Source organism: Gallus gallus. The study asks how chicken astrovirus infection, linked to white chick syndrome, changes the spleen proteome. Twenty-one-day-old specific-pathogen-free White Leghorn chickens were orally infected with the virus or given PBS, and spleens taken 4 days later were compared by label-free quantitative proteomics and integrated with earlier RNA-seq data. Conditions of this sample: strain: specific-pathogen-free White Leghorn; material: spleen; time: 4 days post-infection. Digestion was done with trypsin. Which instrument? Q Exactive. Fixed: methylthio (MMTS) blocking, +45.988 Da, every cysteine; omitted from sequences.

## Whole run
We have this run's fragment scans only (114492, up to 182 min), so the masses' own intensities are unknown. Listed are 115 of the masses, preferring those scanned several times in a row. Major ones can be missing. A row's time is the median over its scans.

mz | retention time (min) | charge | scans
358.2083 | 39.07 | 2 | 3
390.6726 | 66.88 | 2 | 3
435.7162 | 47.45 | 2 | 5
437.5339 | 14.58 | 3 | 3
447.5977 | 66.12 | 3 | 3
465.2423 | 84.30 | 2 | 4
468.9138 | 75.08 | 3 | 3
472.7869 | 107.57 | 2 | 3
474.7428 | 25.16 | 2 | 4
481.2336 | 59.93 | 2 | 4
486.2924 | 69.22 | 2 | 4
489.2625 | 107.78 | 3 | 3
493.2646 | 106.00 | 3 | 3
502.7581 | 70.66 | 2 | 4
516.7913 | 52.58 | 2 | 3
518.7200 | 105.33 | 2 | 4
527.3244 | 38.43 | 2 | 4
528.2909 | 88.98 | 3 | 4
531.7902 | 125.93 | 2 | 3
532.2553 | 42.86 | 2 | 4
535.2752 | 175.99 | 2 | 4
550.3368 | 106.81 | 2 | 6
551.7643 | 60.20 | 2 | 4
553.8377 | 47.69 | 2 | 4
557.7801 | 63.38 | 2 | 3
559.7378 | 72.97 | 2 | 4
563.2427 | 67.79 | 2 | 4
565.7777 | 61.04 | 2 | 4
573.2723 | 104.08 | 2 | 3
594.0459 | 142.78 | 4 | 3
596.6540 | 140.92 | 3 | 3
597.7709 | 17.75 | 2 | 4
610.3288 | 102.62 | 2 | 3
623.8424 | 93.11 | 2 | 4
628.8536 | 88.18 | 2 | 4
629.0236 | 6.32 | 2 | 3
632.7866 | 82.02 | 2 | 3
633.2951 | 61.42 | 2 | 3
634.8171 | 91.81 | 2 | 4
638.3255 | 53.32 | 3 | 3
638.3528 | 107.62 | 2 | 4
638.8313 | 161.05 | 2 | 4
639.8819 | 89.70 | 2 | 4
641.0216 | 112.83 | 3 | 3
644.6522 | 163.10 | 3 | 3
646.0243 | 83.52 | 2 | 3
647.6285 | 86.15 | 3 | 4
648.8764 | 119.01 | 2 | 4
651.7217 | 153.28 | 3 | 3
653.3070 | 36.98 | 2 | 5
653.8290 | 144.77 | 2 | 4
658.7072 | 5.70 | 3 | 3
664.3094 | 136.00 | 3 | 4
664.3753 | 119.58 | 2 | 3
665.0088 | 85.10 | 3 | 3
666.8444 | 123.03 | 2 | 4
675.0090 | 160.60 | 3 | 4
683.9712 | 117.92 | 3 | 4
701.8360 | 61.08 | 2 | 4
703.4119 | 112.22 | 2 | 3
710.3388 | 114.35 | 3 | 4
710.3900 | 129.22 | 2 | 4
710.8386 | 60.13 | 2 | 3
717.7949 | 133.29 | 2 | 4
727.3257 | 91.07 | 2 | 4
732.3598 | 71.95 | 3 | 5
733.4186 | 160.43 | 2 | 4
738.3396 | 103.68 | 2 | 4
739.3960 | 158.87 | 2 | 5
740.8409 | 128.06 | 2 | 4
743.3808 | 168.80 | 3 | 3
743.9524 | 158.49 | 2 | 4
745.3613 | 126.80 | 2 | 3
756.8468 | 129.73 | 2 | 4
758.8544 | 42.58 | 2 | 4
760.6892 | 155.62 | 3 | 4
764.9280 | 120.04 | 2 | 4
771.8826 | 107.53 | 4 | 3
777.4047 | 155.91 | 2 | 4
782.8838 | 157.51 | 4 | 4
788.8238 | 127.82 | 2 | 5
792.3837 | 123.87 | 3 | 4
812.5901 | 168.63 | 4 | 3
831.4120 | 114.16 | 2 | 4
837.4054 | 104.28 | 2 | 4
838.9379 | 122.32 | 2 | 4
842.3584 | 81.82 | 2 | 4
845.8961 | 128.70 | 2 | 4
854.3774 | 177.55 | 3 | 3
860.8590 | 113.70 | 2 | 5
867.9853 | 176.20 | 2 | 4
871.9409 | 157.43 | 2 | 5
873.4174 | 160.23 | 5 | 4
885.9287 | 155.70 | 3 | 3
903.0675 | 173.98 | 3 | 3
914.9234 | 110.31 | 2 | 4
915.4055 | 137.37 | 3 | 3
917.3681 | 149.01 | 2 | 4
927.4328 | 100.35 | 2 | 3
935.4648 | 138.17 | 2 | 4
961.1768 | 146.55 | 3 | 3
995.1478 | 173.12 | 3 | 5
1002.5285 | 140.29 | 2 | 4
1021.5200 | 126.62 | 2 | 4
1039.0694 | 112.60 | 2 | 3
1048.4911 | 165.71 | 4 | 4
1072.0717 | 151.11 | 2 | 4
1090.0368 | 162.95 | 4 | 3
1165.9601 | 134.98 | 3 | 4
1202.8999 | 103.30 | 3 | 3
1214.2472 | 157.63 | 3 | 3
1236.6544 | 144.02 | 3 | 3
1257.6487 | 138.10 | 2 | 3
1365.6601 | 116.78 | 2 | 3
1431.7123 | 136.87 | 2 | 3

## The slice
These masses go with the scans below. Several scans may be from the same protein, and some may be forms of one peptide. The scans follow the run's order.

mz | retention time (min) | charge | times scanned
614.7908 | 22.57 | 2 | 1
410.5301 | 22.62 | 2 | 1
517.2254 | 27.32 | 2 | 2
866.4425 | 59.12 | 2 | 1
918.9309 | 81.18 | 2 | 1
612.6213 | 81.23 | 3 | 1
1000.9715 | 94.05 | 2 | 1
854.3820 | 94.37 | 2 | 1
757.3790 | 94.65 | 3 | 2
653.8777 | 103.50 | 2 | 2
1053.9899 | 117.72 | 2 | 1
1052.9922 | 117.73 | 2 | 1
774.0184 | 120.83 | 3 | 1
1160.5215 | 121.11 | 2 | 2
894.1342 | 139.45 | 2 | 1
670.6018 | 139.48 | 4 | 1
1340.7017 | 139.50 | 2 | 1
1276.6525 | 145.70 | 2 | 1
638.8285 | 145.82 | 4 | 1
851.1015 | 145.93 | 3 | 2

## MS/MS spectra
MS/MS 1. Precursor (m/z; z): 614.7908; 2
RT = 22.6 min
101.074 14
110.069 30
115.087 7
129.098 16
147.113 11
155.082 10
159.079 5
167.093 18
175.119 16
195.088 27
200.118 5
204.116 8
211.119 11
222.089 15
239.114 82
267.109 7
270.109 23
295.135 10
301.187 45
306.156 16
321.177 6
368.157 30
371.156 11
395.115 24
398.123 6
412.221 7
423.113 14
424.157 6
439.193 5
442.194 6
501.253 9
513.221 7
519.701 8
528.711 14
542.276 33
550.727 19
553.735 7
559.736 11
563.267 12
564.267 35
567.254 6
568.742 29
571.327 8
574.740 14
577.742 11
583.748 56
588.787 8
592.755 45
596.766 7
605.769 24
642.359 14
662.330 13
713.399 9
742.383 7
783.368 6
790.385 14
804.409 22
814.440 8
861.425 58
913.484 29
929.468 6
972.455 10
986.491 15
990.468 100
Likeliest peptide: THEAQVQEMR
Estimated probability: 99%
Close rivals: none
Peak annotations: {"175.119": "y(1)", "306.156": "y(2)", "563.267": "y(4)", "662.330": "y(5)", "790.385": "y(6)", "861.425": "y(7)", "990.468": "y(8)", "564.267": "y(9)++", "239.114": "b(2)", "368.157": "b(3)", "439.193": "b(4)", "567.254": "b(5)", "972.455": "y(8)-H2O", "211.119": "a(2)"}

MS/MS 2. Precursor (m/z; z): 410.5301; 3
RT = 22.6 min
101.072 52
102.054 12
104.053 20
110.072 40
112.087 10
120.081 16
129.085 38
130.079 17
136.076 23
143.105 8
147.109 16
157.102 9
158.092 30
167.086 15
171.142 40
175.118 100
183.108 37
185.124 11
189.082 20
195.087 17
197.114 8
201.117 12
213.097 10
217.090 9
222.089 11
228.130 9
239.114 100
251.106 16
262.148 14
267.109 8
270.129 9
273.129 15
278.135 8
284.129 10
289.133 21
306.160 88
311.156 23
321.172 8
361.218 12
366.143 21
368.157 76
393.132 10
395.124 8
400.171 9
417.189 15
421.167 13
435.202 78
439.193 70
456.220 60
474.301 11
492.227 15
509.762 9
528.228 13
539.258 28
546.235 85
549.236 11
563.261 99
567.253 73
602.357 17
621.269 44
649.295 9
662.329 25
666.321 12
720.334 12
Likeliest peptide: THEAQVQEMR selected as M+1
Estimated probability: 99%
Close rivals: none
Peak annotations: {"175.118": "y(1)", "306.160": "y(2)", "435.202": "y(3)", "563.261": "y(4)", "662.329": "y(5)", "239.114": "b(2)", "368.157": "b(3)", "439.193": "b(4)", "567.253": "b(5)", "284.129": "b(5)++", "666.321": "b(6)", "158.092": "y(1)-NH3", "289.133": "y(2)-NH3", "417.189": "y(3)-H2O", "546.235": "y(4)-NH3", "273.129": "y(4)-H2O++", "649.295": "b(6)-NH3", "539.258": "a(5)", "267.109": "int. HE", "101.072": "imm Q", "102.054": "imm E", "104.053": "imm M", "110.072": "imm H", "112.087": "imm R-NH3"}

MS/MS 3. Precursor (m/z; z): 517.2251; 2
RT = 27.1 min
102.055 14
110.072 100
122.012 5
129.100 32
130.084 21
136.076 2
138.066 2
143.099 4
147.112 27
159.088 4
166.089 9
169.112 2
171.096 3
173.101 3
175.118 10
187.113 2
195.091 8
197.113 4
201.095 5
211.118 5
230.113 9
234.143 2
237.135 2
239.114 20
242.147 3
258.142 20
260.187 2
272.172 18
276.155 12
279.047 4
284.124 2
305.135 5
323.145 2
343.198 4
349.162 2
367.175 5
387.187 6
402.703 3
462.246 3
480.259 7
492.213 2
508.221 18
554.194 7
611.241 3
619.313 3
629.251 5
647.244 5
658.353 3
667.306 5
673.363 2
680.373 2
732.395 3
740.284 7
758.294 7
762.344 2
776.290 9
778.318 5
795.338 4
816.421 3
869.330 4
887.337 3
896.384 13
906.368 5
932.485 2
Likeliest peptide: HTQLCEEK
Estimated probability: 99%
Close rivals: none
Peak annotations: {"147.112": "y(1)", "276.155": "y(2)", "554.194": "y(4)", "795.338": "y(6)", "896.384": "y(7)", "239.114": "b(2)", "367.175": "b(3)", "480.259": "b(4)", "629.251": "b(5)", "758.294": "b(6)", "887.337": "b(7)", "130.084": "y(1)-NH3", "258.142": "y(2)-H2O", "387.187": "y(3)-H2O", "778.318": "y(6)-NH3", "349.162": "b(3)-H2O", "462.246": "b(4)-H2O", "611.241": "b(5)-H2O", "740.284": "b(6)-H2O", "869.330": "b(7)-H2O", "211.118": "a(2)", "508.221": "p-H2O++", "230.113": "int. TQ", "279.047": "int. CE", "343.198": "int. TQL", "102.055": "imm E", "110.072": "imm H"}

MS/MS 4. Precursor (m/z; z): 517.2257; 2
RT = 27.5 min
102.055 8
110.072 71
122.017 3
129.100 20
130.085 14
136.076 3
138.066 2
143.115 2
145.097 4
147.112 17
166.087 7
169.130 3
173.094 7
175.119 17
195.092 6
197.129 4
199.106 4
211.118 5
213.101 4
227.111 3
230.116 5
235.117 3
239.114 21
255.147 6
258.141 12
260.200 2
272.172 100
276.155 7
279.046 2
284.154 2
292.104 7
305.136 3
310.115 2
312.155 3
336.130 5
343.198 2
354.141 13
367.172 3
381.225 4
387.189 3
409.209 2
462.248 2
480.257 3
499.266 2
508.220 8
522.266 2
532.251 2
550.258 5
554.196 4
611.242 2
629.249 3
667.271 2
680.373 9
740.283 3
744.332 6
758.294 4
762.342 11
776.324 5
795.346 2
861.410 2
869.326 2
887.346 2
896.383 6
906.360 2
Same precursor as scan 3 and at about the same time. The peaks in common include that scan's b(5), b(6), b(7), y(1), y(2), y(4), y(6) and y(7).
Likeliest peptide: HTQLCEEK
Estimated probability: 99%
Close rivals: none
Peak annotations: {"147.112": "y(1)", "276.155": "y(2)", "554.196": "y(4)", "667.271": "y(5)", "795.346": "y(6)", "896.383": "y(7)", "239.114": "b(2)", "367.172": "b(3)", "480.257": "b(4)", "629.249": "b(5)", "758.294": "b(6)", "887.346": "b(7)", "130.085": "y(1)-NH3", "258.141": "y(2)-H2O", "387.189": "y(3)-H2O", "462.248": "b(4)-H2O", "611.242": "b(5)-H2O", "740.283": "b(6)-H2O", "869.326": "b(7)-H2O", "211.118": "a(2)", "508.220": "p-H2O++", "343.198": "int. TQL", "102.055": "imm E", "110.072": "imm H"}

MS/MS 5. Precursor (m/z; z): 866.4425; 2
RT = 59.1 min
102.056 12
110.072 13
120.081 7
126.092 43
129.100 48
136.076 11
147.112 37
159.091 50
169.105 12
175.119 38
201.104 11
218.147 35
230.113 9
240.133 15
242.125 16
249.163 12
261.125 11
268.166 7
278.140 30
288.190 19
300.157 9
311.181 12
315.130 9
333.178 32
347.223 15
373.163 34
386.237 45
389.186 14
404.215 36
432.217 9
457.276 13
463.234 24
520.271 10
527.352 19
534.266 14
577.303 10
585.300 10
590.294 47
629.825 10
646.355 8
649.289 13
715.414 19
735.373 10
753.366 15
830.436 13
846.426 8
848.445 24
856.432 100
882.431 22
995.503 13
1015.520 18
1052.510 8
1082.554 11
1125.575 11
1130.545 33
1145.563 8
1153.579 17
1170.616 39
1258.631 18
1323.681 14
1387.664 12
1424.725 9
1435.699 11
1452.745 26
Likeliest peptide: QTLEKDNADLANEIR selected as M+2
Estimated probability: 99%
Close rivals: none
Peak annotations: {"175.119": "y(1)", "715.414": "y(6)", "830.436": "y(7)", "1015.520": "y(9)", "1130.545": "y(10)", "1258.631": "y(11)", "629.825": "y(11)++", "1387.664": "y(12)", "230.113": "b(2)", "585.300": "y(5)-NH3", "882.431": "b(8)-H2O", "856.432": "p-H2O++", "300.157": "int. ADL", "315.130": "int. ANE", "102.056": "imm E"}

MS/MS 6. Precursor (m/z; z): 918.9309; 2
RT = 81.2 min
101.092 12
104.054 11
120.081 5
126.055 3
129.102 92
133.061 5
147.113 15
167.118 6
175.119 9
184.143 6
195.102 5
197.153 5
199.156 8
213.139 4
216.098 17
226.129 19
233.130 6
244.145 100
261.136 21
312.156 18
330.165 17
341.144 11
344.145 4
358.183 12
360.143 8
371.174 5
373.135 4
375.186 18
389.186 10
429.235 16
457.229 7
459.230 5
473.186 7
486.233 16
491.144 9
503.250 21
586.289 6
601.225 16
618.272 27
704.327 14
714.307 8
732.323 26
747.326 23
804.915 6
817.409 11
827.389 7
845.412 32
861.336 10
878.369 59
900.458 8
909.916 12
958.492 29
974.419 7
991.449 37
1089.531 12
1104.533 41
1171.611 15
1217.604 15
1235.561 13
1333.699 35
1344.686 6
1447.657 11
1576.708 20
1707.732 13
Likeliest peptide: KMEDDILIMEDQNNK selected as M+1
Estimated probability: 99%
Close rivals: none
Peak annotations: {"147.113": "y(1)", "503.250": "y(4)", "618.272": "y(5)", "747.326": "y(6)", "878.369": "y(7)", "991.449": "y(8)", "1104.533": "y(9)", "1217.604": "y(10)", "1447.657": "y(12)", "1576.708": "y(13)", "1707.732": "y(14)", "389.186": "b(3)", "732.323": "b(6)", "845.412": "b(7)", "958.492": "b(8)", "1089.531": "b(9)", "129.102": "y(1)-H2O", "486.233": "y(4)-NH3", "861.336": "y(7)-NH3", "974.419": "y(8)-NH3", "371.174": "b(3)-H2O", "601.225": "b(5)-H2O", "714.307": "b(6)-H2O", "827.389": "b(7)-H2O", "704.327": "a(6)", "817.409": "a(7)", "909.916": "p-NH3++", "344.145": "int. DDI", "373.135": "int. EDQ", "457.229": "int. DDIL", "473.186": "int. EDDI", "491.144": "int. MEDD", "104.054": "imm M"}

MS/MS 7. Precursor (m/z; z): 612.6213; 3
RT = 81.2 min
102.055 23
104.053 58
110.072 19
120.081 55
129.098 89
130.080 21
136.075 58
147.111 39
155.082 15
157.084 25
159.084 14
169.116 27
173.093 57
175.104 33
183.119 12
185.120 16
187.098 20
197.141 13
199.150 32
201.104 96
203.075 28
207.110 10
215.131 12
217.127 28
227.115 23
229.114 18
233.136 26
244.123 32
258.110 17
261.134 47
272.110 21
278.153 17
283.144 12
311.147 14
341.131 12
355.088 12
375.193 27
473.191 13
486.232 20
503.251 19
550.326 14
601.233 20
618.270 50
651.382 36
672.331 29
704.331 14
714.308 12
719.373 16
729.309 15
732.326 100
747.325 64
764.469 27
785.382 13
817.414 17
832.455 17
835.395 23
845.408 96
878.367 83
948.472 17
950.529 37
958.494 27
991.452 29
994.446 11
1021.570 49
Likeliest peptide: KMEDDILIMEDQNNK
Estimated probability: 99%
Close rivals: none
Peak annotations: {"147.111": "y(1)", "375.193": "y(3)", "503.251": "y(4)", "747.325": "y(6)", "878.367": "y(7)", "991.452": "y(8)", "732.326": "b(6)", "845.408": "b(7)", "958.494": "b(8)", "486.232": "y(4)-NH3", "729.309": "y(6)-H2O", "601.233": "b(5)-H2O", "714.308": "b(6)-H2O", "704.331": "a(6)", "817.414": "a(7)", "473.191": "int. EDDI", "102.055": "imm E", "104.053": "imm M"}

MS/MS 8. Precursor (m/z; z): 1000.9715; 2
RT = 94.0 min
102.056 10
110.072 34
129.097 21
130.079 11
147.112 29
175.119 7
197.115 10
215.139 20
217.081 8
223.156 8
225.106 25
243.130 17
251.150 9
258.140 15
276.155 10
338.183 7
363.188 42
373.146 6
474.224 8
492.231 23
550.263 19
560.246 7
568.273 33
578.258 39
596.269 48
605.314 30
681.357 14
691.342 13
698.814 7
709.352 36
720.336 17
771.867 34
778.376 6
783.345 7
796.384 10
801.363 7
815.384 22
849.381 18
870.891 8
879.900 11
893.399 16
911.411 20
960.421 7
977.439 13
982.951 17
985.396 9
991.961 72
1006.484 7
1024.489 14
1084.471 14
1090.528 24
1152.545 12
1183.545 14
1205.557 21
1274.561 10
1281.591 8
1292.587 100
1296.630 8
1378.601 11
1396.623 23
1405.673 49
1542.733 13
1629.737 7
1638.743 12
Likeliest peptide: ELESHISDLQEDLESEK
Estimated probability: 99%
Close rivals: none
Peak annotations: {"147.112": "y(1)", "276.155": "y(2)", "363.188": "y(3)", "492.231": "y(4)", "605.314": "y(5)", "720.336": "y(6)", "849.381": "y(7)", "977.439": "y(8)", "1090.528": "y(9)", "1205.557": "y(10)", "1292.587": "y(11)", "1405.673": "y(12)", "1542.733": "y(13)", "771.867": "y(13)++", "1629.737": "y(14)", "815.384": "y(14)++", "879.900": "y(15)++", "243.130": "b(2)", "596.269": "b(5)", "709.352": "b(6)", "796.384": "b(7)", "911.411": "b(8)", "1024.489": "b(9)", "1152.545": "b(10)", "1281.591": "b(11)", "1396.623": "b(12)", "698.814": "b(12)++", "1638.743": "b(14)", "474.224": "y(4)-H2O", "960.421": "y(8)-NH3", "1274.561": "y(11)-H2O", "870.891": "y(15)-H2O++", "578.258": "b(5)-H2O", "691.342": "b(6)-H2O", "778.376": "b(7)-H2O", "893.399": "b(8)-H2O", "1006.484": "b(9)-H2O", "568.273": "b(10)-NH3++", "1378.601": "b(12)-H2O", "102.056": "a(1)", "215.139": "a(2)", "681.357": "a(6)", "991.961": "p-H2O++", "217.081": "int. ES", "223.156": "int. HI-CO", "251.150": "int. HI", "338.183": "int. SHI", "110.072": "imm H"}

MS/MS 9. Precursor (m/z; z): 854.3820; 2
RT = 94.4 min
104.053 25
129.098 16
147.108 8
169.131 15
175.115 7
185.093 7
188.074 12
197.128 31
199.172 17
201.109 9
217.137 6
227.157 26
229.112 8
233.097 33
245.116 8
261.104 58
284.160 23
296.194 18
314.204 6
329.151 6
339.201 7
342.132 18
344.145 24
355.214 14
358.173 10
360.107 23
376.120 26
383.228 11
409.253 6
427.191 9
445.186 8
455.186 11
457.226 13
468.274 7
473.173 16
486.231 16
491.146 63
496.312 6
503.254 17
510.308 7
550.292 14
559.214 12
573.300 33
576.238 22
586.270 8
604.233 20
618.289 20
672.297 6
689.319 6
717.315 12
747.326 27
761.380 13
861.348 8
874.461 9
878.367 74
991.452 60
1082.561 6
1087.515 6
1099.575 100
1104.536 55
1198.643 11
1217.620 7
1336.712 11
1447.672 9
Compared with scan 7, this peptide measures about 128.09 Da lighter. The peaks in common include that scan's y(4), y(6), y(7) and y(8). Moved by the same mass: scan 7's b(6) to 604.233 (b(5) here), b(7) to 717.315 (b(6) here).
Likeliest peptide: MEDDILIMEDQNNK
Estimated probability: 99%
Close rivals: none
Peak annotations: {"503.254": "y(4)", "618.289": "y(5)", "747.326": "y(6)", "878.367": "y(7)", "991.452": "y(8)", "1104.536": "y(9)", "1217.620": "y(10)", "1447.672": "y(12)", "376.120": "b(3)", "491.146": "b(4)", "604.233": "b(5)", "717.315": "b(6)", "358.173": "y(3)-NH3", "486.231": "y(4)-NH3", "861.348": "y(7)-NH3", "1087.515": "y(9)-NH3", "233.097": "a(2)", "576.238": "a(5)", "689.319": "a(6)", "344.145": "int. DDI", "360.107": "int. EDD", "457.226": "int. DDIL", "104.053": "imm M"}
Looks chimeric with: LLSPVVPQISTPQSNK, 2+, precursor 854.48. Ions: y(5) 573.300, y(7) 761.380, y(8) 874.461, y(10) 1099.575, y(11) 1198.643

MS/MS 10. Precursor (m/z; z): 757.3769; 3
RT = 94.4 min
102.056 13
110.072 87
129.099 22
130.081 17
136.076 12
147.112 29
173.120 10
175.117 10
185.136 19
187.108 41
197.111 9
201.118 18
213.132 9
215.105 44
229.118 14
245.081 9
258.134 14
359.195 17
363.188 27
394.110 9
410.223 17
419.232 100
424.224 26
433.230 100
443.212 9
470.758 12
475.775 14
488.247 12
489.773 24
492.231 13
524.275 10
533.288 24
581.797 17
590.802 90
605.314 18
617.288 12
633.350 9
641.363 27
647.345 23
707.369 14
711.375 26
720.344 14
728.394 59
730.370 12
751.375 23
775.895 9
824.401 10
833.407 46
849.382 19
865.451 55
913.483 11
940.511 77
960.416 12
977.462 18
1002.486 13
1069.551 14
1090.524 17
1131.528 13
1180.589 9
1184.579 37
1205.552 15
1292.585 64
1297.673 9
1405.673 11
Relative to scan 8, this peptide measures about 269.18 Da heavier. Shared peaks include that scan's y(4), y(5), y(6), y(7), y(9), y(10), y(11) and y(12). Moved by the same mass, divided by the ion's charge: scan 8's b(5) to 865.451 (b(7) here), b(8) to 1180.589 (b(10) here), b(12)++ to 833.407 (b(14)++ here).
Likeliest peptide: IRELESHISDLQEDLESEK
Estimated probability: 99%
Close rivals: none
Peak annotations: {"147.112": "y(1)", "363.188": "y(3)", "492.231": "y(4)", "605.314": "y(5)", "720.344": "y(6)", "849.382": "y(7)", "1090.524": "y(9)", "1205.552": "y(10)", "1292.585": "y(11)", "1405.673": "y(12)", "641.363": "b(5)", "728.394": "b(6)", "865.451": "b(7)", "433.230": "b(7)++", "489.773": "b(8)++", "533.288": "b(9)++", "1180.589": "b(10)", "590.802": "b(10)++", "647.345": "b(11)++", "711.375": "b(12)++", "775.895": "b(13)++", "833.407": "b(14)++", "960.416": "y(8)-NH3", "424.224": "b(7)-H2O++", "581.797": "b(10)-H2O++", "824.401": "b(14)-H2O++", "751.375": "p-H2O+++", "229.118": "int. DL", "102.056": "imm E", "110.072": "imm H"}
Looks chimeric with: DVIDEPILEEPSR, 2+, precursor 756.39. Ions: b(4) 443.212, y(4) 488.247, y(5) 617.288, y(6) 730.370, y(8) 940.511, y(9) 1069.551, y(10) 1184.579, y(11) 1297.673

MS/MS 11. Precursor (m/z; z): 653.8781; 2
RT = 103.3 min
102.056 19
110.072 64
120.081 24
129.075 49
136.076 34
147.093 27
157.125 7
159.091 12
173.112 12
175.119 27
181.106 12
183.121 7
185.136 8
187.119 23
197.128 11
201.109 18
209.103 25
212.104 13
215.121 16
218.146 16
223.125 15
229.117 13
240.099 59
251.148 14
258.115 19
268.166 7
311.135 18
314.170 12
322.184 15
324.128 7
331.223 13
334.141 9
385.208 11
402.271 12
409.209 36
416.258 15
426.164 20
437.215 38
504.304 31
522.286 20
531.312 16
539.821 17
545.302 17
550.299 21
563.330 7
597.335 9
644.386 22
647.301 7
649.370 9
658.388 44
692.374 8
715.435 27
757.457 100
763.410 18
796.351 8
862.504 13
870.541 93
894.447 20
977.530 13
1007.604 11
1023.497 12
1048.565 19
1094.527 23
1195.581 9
Likeliest peptide: LDAHLVLEQLR
Estimated probability: 99%
Close rivals: none
Peak annotations: {"175.119": "y(1)", "416.258": "y(3)", "545.302": "y(4)", "658.388": "y(5)", "757.457": "y(6)", "870.541": "y(7)", "1007.604": "y(8)", "504.304": "y(8)++", "539.821": "y(9)++", "597.335": "y(10)++", "229.117": "b(2)", "437.215": "b(4)", "550.299": "b(5)", "649.370": "b(6)", "531.312": "y(9)-NH3++", "324.128": "int. DAH", "102.056": "imm E", "110.072": "imm H"}

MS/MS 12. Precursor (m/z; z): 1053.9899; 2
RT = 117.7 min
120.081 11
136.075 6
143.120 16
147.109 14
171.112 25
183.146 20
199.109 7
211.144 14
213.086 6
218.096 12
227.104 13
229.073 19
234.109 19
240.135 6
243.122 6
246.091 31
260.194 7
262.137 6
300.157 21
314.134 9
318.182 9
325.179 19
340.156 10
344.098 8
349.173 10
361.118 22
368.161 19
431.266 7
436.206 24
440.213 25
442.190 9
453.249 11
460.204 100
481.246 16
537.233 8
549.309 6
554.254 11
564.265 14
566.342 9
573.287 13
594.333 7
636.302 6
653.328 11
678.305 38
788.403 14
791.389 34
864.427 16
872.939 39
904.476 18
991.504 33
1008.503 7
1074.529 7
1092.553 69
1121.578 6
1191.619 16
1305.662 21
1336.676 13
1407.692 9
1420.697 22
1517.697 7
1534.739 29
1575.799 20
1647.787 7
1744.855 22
Likeliest peptide: NMDPLNDNVTSLLNQSSDK selected as M+2
Estimated probability: 90%
Close rivals: none
Peak annotations: {"262.137": "y(2)", "349.173": "y(3)", "436.206": "y(4)", "564.265": "y(5)", "678.305": "y(6)", "791.389": "y(7)", "904.476": "y(8)", "991.504": "y(9)", "1092.553": "y(10)", "1191.619": "y(11)", "1305.662": "y(12)", "653.328": "y(12)++", "1420.697": "y(13)", "1534.739": "y(14)", "1744.855": "y(16)", "872.939": "y(16)++", "246.091": "b(2)", "361.118": "b(3)", "1074.529": "y(10)-H2O", "1517.697": "y(14)-NH3", "864.427": "y(16)-NH3++", "344.098": "b(3)-NH3", "218.096": "a(2)", "211.144": "int. PL", "213.086": "int. DP", "440.213": "int. DPLN", "554.254": "int. PLNDN"}

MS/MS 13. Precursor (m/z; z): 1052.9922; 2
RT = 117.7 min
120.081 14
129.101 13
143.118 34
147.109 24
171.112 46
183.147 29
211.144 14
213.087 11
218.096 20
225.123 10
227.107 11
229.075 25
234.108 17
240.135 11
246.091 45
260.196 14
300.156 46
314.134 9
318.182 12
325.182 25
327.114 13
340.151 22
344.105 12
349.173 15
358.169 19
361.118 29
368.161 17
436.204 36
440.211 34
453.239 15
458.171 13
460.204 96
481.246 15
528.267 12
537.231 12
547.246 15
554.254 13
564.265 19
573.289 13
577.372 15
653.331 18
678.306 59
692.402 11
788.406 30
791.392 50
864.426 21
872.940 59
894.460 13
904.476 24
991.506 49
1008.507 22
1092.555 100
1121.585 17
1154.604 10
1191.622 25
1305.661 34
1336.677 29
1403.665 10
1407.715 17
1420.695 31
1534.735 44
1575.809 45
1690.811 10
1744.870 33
Likeliest peptide: NMDPLNDNVTSLLNQSSDK
Estimated probability: 99%
Close rivals: none
Peak annotations: {"349.173": "y(3)", "436.204": "y(4)", "564.265": "y(5)", "678.306": "y(6)", "791.392": "y(7)", "904.476": "y(8)", "991.506": "y(9)", "1092.555": "y(10)", "1191.622": "y(11)", "1305.661": "y(12)", "653.331": "y(12)++", "1420.695": "y(13)", "1534.735": "y(14)", "1744.870": "y(16)", "872.940": "y(16)++", "246.091": "b(2)", "361.118": "b(3)", "458.171": "b(4)", "129.101": "y(1)-H2O", "1403.665": "y(13)-NH3", "864.426": "y(16)-NH3++", "218.096": "a(2)", "211.144": "int. PL", "213.087": "int. DP", "440.211": "int. DPLN", "554.254": "int. PLNDN"}
Looks chimeric with: AVELDPAASQLNSNDAFVLK, 2+, precursor 1051.54. Ions: b(2) 171.112, y(2) 260.196, b(3) 300.156, b(5) 528.267, y(5) 577.372, y(6) 692.402

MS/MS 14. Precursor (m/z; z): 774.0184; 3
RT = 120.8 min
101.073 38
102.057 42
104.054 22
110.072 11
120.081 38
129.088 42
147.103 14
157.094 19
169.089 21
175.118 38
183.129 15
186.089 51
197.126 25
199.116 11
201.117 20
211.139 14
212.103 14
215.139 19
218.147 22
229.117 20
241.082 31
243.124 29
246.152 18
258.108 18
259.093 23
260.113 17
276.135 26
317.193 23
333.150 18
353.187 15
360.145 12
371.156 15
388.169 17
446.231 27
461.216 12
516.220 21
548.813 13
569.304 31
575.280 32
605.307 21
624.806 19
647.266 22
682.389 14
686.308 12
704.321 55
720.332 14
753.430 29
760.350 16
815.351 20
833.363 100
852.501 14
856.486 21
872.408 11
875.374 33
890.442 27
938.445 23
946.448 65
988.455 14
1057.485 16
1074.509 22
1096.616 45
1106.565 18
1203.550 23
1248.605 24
Likeliest peptide: MQQQMLDLEEQLEEEEAAR
Estimated probability: 99%
Close rivals: none
Peak annotations: {"175.118": "y(1)", "246.152": "y(2)", "317.193": "y(3)", "446.231": "y(4)", "575.280": "y(5)", "704.321": "y(6)", "833.363": "y(7)", "946.448": "y(8)", "1074.509": "y(9)", "1203.550": "y(10)", "388.169": "b(3)", "516.220": "b(4)", "647.266": "b(5)", "760.350": "b(6)", "875.374": "b(7)", "988.455": "b(8)", "686.308": "y(6)-H2O", "815.351": "y(7)-H2O", "1057.485": "y(9)-NH3", "104.054": "imm M"}
Looks chimeric with: ANFQISNSDEDPFVAIHVDAK, 3+, precursor 773.04. Ions: b(2) 186.089, b(4) 461.216, y(5) 569.304, y(6) 682.389, y(7) 753.430, y(10) 1096.616

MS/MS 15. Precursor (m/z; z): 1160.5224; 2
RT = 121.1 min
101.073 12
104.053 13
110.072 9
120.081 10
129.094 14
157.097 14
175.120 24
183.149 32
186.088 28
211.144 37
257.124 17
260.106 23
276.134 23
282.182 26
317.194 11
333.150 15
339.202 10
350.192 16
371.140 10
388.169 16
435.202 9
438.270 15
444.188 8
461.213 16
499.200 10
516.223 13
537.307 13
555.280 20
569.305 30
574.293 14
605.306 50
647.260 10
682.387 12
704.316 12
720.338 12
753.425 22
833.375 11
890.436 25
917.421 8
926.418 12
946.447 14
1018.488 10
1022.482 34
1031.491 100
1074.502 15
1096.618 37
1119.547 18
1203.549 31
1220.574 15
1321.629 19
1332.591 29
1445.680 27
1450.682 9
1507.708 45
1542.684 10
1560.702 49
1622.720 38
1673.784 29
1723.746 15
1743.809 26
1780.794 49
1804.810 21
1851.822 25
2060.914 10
Same neutral mass as scan 14, at another charge and at about the same time. Recurring here: that scan's b(5), y(1), y(3), y(6), y(7), y(8), y(9) and y(10).
Likeliest peptide: MQQQMLDLEEQLEEEEAAR
Estimated probability: 99%
Close rivals: none
Peak annotations: {"175.120": "y(1)", "317.194": "y(3)", "704.316": "y(6)", "833.375": "y(7)", "946.447": "y(8)", "1074.502": "y(9)", "1203.549": "y(10)", "1332.591": "y(11)", "1445.680": "y(12)", "1560.702": "y(13)", "1673.784": "y(14)", "1804.810": "y(15)", "2060.914": "y(17)", "260.106": "b(2)", "388.169": "b(3)", "516.223": "b(4)", "647.260": "b(5)", "1542.684": "y(13)-H2O", "1022.482": "y(17)-NH3++", "371.140": "b(3)-NH3", "499.200": "b(4)-NH3", "104.053": "imm M"}
Looks chimeric with: ANFQISNSDEDPFVAIHVDAK, 2+, precursor 1159.06. Ions: b(2) 186.088, b(4) 461.213, y(5) 569.305, y(6) 682.387, y(7) 753.425, y(10) 1096.618, y(16) 1743.809

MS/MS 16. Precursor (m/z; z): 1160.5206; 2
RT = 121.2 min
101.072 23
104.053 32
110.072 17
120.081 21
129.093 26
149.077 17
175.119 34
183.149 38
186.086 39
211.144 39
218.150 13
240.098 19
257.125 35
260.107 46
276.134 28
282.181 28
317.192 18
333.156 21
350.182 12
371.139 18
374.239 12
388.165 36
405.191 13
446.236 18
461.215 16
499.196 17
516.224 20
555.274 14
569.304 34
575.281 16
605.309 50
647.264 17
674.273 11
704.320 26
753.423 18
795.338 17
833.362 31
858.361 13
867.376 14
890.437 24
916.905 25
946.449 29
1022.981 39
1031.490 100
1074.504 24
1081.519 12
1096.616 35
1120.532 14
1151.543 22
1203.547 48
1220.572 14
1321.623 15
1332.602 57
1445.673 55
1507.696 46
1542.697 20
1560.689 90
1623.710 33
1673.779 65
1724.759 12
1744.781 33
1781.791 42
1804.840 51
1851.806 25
The same precursor as scan 15 and at about the same time. The peaks in common include that scan's y(8), y(9), y(10), y(11), y(12), y(13), y(14) and y(15).
Likeliest peptide: MQQQMLDLEEQLEEEEAAR
Estimated probability: 99%
Close rivals: none
Peak annotations: {"175.119": "y(1)", "317.192": "y(3)", "446.236": "y(4)", "575.281": "y(5)", "704.320": "y(6)", "833.362": "y(7)", "946.449": "y(8)", "1074.504": "y(9)", "1203.547": "y(10)", "1332.602": "y(11)", "1445.673": "y(12)", "1560.689": "y(13)", "1673.779": "y(14)", "1804.840": "y(15)", "260.107": "b(2)", "388.165": "b(3)", "516.224": "b(4)", "647.264": "b(5)", "1542.697": "y(13)-H2O", "371.139": "b(3)-NH3", "499.196": "b(4)-NH3", "257.125": "int. QQ", "101.072": "imm Q", "104.053": "imm M"}
Looks chimeric with: ANFQISNSDEDPFVAIHVDAK, 2+, precursor 1159.06. Ions: b(2) 186.086, y(2) 218.150, b(3) 333.156, b(4) 461.215, y(5) 569.304, y(7) 753.423, y(10) 1096.616

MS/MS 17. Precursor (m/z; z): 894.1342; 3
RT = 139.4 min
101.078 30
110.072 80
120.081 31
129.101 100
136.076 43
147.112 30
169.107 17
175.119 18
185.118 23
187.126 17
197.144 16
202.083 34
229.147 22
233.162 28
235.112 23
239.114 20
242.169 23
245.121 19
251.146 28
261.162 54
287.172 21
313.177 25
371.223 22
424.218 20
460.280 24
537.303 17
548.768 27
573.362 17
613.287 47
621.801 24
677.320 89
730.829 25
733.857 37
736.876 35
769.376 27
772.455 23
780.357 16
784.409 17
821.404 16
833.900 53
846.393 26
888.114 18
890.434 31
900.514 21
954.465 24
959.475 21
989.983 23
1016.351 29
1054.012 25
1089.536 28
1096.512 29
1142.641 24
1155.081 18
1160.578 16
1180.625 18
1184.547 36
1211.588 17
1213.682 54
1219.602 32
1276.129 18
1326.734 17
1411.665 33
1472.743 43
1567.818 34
Likeliest peptide: KLEGESSDLHEQIAELQAQIAELK selected as M+1
Estimated probability: 99%
Close rivals: none
Peak annotations: {"147.112": "y(1)", "460.280": "y(4)", "573.362": "y(5)", "772.455": "y(7)", "900.514": "y(8)", "1142.641": "y(10)", "1213.682": "y(11)", "1155.081": "y(21)++", "1219.602": "y(22)++", "1276.129": "y(23)++", "371.223": "b(3)", "846.393": "b(8)", "959.475": "b(9)", "1096.512": "b(10)", "548.768": "b(10)++", "613.287": "b(11)++", "677.320": "b(12)++", "733.857": "b(13)++", "769.376": "b(14)++", "833.900": "b(15)++", "890.434": "b(16)++", "954.465": "b(17)++", "989.983": "b(18)++", "1054.012": "b(19)++", "129.101": "y(1)-H2O", "888.114": "p-NH3+++", "110.072": "imm H"}

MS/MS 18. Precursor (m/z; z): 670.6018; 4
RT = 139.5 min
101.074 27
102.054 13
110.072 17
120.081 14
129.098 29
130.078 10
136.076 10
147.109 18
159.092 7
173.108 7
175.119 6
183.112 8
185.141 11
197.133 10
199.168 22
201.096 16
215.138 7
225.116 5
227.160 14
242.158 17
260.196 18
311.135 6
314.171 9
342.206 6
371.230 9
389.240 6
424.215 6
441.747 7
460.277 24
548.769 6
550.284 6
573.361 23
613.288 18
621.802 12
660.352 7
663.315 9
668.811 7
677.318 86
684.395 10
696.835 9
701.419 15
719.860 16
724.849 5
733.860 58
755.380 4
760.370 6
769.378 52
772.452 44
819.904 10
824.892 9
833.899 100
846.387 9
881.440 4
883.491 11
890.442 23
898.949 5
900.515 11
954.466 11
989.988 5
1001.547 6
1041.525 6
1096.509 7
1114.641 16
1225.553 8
Likeliest peptide: KLEGESSDLHEQIAELQAQIAELK
Estimated probability: 99%
Close rivals: none
Peak annotations: {"260.196": "y(2)", "389.240": "y(3)", "460.277": "y(4)", "573.361": "y(5)", "701.419": "y(6)", "772.452": "y(7)", "900.515": "y(8)", "371.230": "b(3)", "846.387": "b(8)", "548.769": "b(10)++", "613.288": "b(11)++", "677.318": "b(12)++", "733.860": "b(13)++", "769.378": "b(14)++", "833.899": "b(15)++", "890.442": "b(16)++", "954.466": "b(17)++", "989.988": "b(18)++", "684.395": "y(6)-NH3", "342.206": "y(6)-H2O++", "883.491": "y(8)-NH3", "668.811": "b(12)-NH3++", "724.849": "b(13)-H2O++", "760.370": "b(14)-H2O++", "824.892": "b(15)-H2O++", "881.440": "b(16)-H2O++", "314.171": "int. IAE", "102.054": "imm E", "110.072": "imm H"}

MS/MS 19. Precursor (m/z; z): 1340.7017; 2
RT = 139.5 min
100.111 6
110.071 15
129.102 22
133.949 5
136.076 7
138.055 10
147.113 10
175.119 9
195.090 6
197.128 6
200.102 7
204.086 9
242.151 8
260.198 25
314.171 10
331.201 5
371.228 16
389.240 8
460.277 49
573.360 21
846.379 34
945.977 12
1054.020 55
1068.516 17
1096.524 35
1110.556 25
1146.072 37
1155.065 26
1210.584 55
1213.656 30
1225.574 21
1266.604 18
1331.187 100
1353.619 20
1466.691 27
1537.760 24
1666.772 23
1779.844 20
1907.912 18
Likeliest peptide: KLEGESSDLHEQIAELQAQIAELK selected as M+1
Estimated probability: 99%
Close rivals: none
Peak annotations: {"147.113": "y(1)", "260.198": "y(2)", "389.240": "y(3)", "460.277": "y(4)", "573.360": "y(5)", "1213.656": "y(11)", "1155.065": "y(21)++", "371.228": "b(3)", "846.379": "b(8)", "1096.524": "b(10)", "1225.574": "b(11)", "1353.619": "b(12)", "1466.691": "b(13)", "1537.760": "b(14)", "1666.772": "b(15)", "1779.844": "b(16)", "1907.912": "b(17)", "1054.020": "b(19)++", "1110.556": "b(20)++", "1146.072": "b(21)++", "1210.584": "b(22)++", "129.102": "y(1)-H2O", "1331.187": "p-H2O++", "200.102": "int. QA", "242.151": "int. QI", "314.171": "int. IAE", "110.071": "imm H"}

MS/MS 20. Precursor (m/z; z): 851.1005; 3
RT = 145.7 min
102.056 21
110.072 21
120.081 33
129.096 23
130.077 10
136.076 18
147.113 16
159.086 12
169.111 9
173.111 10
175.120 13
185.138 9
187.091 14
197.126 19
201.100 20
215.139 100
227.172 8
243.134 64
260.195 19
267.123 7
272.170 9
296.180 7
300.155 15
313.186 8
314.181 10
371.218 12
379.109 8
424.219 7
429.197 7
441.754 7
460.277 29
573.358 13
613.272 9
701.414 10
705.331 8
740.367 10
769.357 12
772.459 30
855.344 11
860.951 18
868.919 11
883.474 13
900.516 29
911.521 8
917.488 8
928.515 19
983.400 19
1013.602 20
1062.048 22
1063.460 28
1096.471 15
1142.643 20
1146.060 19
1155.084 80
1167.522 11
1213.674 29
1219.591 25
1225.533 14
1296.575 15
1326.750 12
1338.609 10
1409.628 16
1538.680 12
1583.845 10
Compared with scan 18, this peptide measures about 128.10 Da lighter. Shared peaks include scan 18's y(2), y(4), y(5), y(6), y(7) and y(8). Moved by the same mass, divided by the ion's charge: that scan's b(3) to 243.134 (b(2) here), b(12)++ to 613.272 (b(11)++ here), b(14)++ to 705.331 (b(13)++ here).
Likeliest peptide: LEGESSDLHEQIAELQAQIAELK
Estimated probability: 99%
Close rivals: none
Peak annotations: {"147.113": "y(1)", "260.195": "y(2)", "460.277": "y(4)", "573.358": "y(5)", "701.414": "y(6)", "772.459": "y(7)", "900.516": "y(8)", "1013.602": "y(9)", "1142.643": "y(10)", "1213.674": "y(11)", "1326.750": "y(12)", "1583.845": "y(14)", "860.951": "y(15)++", "1062.048": "y(19)++", "1155.084": "y(21)++", "1219.591": "y(22)++", "243.134": "b(2)", "300.155": "b(3)", "429.197": "b(4)", "1225.533": "b(11)", "613.272": "b(11)++", "1338.609": "b(12)", "1409.628": "b(13)", "705.331": "b(13)++", "1538.680": "b(14)", "883.474": "y(8)-NH3", "441.754": "y(8)-H2O++", "1146.060": "y(21)-H2O++", "215.139": "a(2)", "313.186": "int. QIA", "102.056": "imm E", "110.072": "imm H"}

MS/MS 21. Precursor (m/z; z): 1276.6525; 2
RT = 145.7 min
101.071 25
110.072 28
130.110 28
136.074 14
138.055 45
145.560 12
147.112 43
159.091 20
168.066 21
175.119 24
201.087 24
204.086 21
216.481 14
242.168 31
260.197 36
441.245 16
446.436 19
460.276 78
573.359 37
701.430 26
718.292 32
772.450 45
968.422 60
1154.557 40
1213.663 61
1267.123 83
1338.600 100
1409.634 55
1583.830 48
Likeliest peptide: LEGESSDLHEQIAELQAQIAELK selected as M+1
Estimated probability: 90%
Close rivals: none
Peak annotations: {"147.112": "y(1)", "260.197": "y(2)", "460.276": "y(4)", "573.359": "y(5)", "701.430": "y(6)", "772.450": "y(7)", "1213.663": "y(11)", "718.292": "b(7)", "968.422": "b(9)", "1338.600": "b(12)", "1409.634": "b(13)", "1267.123": "p-H2O++", "201.087": "int. AE", "441.245": "int. LQAQ", "101.071": "imm Q", "110.072": "imm H"}

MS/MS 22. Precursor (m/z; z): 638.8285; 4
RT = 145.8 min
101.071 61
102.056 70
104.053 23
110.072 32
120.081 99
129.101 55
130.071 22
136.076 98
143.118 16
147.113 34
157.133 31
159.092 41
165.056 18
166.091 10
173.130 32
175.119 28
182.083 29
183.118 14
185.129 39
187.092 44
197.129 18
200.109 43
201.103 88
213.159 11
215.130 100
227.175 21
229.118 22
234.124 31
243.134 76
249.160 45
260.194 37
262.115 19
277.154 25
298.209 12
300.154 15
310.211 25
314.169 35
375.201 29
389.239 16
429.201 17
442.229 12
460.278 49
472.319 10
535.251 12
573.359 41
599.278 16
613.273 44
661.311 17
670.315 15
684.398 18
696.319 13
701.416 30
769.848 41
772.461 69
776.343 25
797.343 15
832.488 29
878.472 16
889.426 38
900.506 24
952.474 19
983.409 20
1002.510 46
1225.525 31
Likeliest peptide: LEGESSDLHEQIAELQAQIAELK selected as M+1
Estimated probability: 99%
Close rivals: none
Peak annotations: {"147.113": "y(1)", "260.194": "y(2)", "389.239": "y(3)", "460.278": "y(4)", "573.359": "y(5)", "701.416": "y(6)", "772.461": "y(7)", "900.506": "y(8)", "243.134": "b(2)", "300.154": "b(3)", "429.201": "b(4)", "1225.525": "b(11)", "613.273": "b(11)++", "769.848": "b(14)++", "129.101": "y(1)-H2O", "684.398": "y(6)-NH3", "661.311": "b(12)-NH3++", "696.319": "b(13)-H2O++", "314.169": "int. IAE", "442.229": "int. EQIA", "101.071": "imm Q", "102.056": "imm E", "110.072": "imm H"}

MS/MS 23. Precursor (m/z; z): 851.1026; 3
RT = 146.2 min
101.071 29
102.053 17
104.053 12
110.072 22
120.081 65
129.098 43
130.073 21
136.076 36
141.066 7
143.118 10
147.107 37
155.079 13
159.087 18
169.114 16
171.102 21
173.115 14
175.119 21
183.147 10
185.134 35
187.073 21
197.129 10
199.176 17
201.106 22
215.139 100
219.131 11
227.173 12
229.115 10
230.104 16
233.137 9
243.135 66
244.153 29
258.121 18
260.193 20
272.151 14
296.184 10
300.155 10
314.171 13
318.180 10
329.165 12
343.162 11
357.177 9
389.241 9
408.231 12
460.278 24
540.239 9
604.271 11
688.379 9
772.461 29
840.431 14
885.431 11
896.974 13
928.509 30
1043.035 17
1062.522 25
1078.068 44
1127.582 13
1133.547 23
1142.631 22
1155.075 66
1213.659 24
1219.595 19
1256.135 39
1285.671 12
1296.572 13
Same precursor as scan 20. The peaks in common include that scan's b(3), y(2), y(4), y(7), y(10), y(11), y(21)++ and y(22)++.
Likeliest peptide: LEGESSDLHEQIAELQAQIAELK
Estimated probability: 90%
Close rivals: none
Peak annotations: {"260.193": "y(2)", "389.241": "y(3)", "460.278": "y(4)", "772.461": "y(7)", "1142.631": "y(10)", "1213.659": "y(11)", "1155.075": "y(21)++", "1219.595": "y(22)++", "243.135": "b(2)", "300.155": "b(3)", "540.239": "b(10)-H2O++", "604.271": "b(11)-H2O++", "215.139": "a(2)", "314.171": "int. IAE", "101.071": "imm Q", "102.053": "imm E", "110.072": "imm H"}

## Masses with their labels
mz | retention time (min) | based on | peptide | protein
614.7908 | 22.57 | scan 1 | THEAQVQEMR | MYH11
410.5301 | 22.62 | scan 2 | THEAQVQEMR selected as M+1 | MYH11
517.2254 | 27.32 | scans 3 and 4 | HTQLCEEK | MYH11
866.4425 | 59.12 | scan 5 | QTLEKDNADLANEIR selected as M+2 | MYH11
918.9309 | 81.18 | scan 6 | KMEDDILIMEDQNNK selected as M+1 | MYH11
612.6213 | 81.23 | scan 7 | KMEDDILIMEDQNNK | MYH11
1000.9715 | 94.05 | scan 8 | ELESHISDLQEDLESEK | MYH11
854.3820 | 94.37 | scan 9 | MEDDILIMEDQNNK | MYH11
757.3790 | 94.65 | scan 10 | IRELESHISDLQEDLESEK | MYH11
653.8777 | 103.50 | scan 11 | LDAHLVLEQLR | MYH11
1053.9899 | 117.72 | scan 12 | NMDPLNDNVTSLLNQSSDK selected as M+2 | MYH11
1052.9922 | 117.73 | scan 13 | NMDPLNDNVTSLLNQSSDK | MYH11
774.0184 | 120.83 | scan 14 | MQQQMLDLEEQLEEEEAAR | MYH11
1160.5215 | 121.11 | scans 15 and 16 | MQQQMLDLEEQLEEEEAAR | MYH11
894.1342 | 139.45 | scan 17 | KLEGESSDLHEQIAELQAQIAELK selected as M+1 | MYH11
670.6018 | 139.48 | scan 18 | KLEGESSDLHEQIAELQAQIAELK | MYH11
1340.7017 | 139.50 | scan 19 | KLEGESSDLHEQIAELQAQIAELK selected as M+1 | MYH11
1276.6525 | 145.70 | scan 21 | LEGESSDLHEQIAELQAQIAELK selected as M+1 | MYH11
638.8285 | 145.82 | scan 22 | LEGESSDLHEQIAELQAQIAELK selected as M+1 | MYH11
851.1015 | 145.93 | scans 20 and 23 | LEGESSDLHEQIAELQAQIAELK | MYH11

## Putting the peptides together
- Scans 1, 2, 3, 4, 5, 6, 7, 8, 9, 10, 11, 12, 13, 14, 15, 16, 17, 18, 19, 20, 21, 22 and 23: 12 peptides of Myosin-11 (MYH11, P10587). These scans cover residues 601-619, 696-706, 888-895, 954-972, 988-1002, 1065-1088, 1119-1137, 1195-1204 and 1233-1247 of its 1979 residues.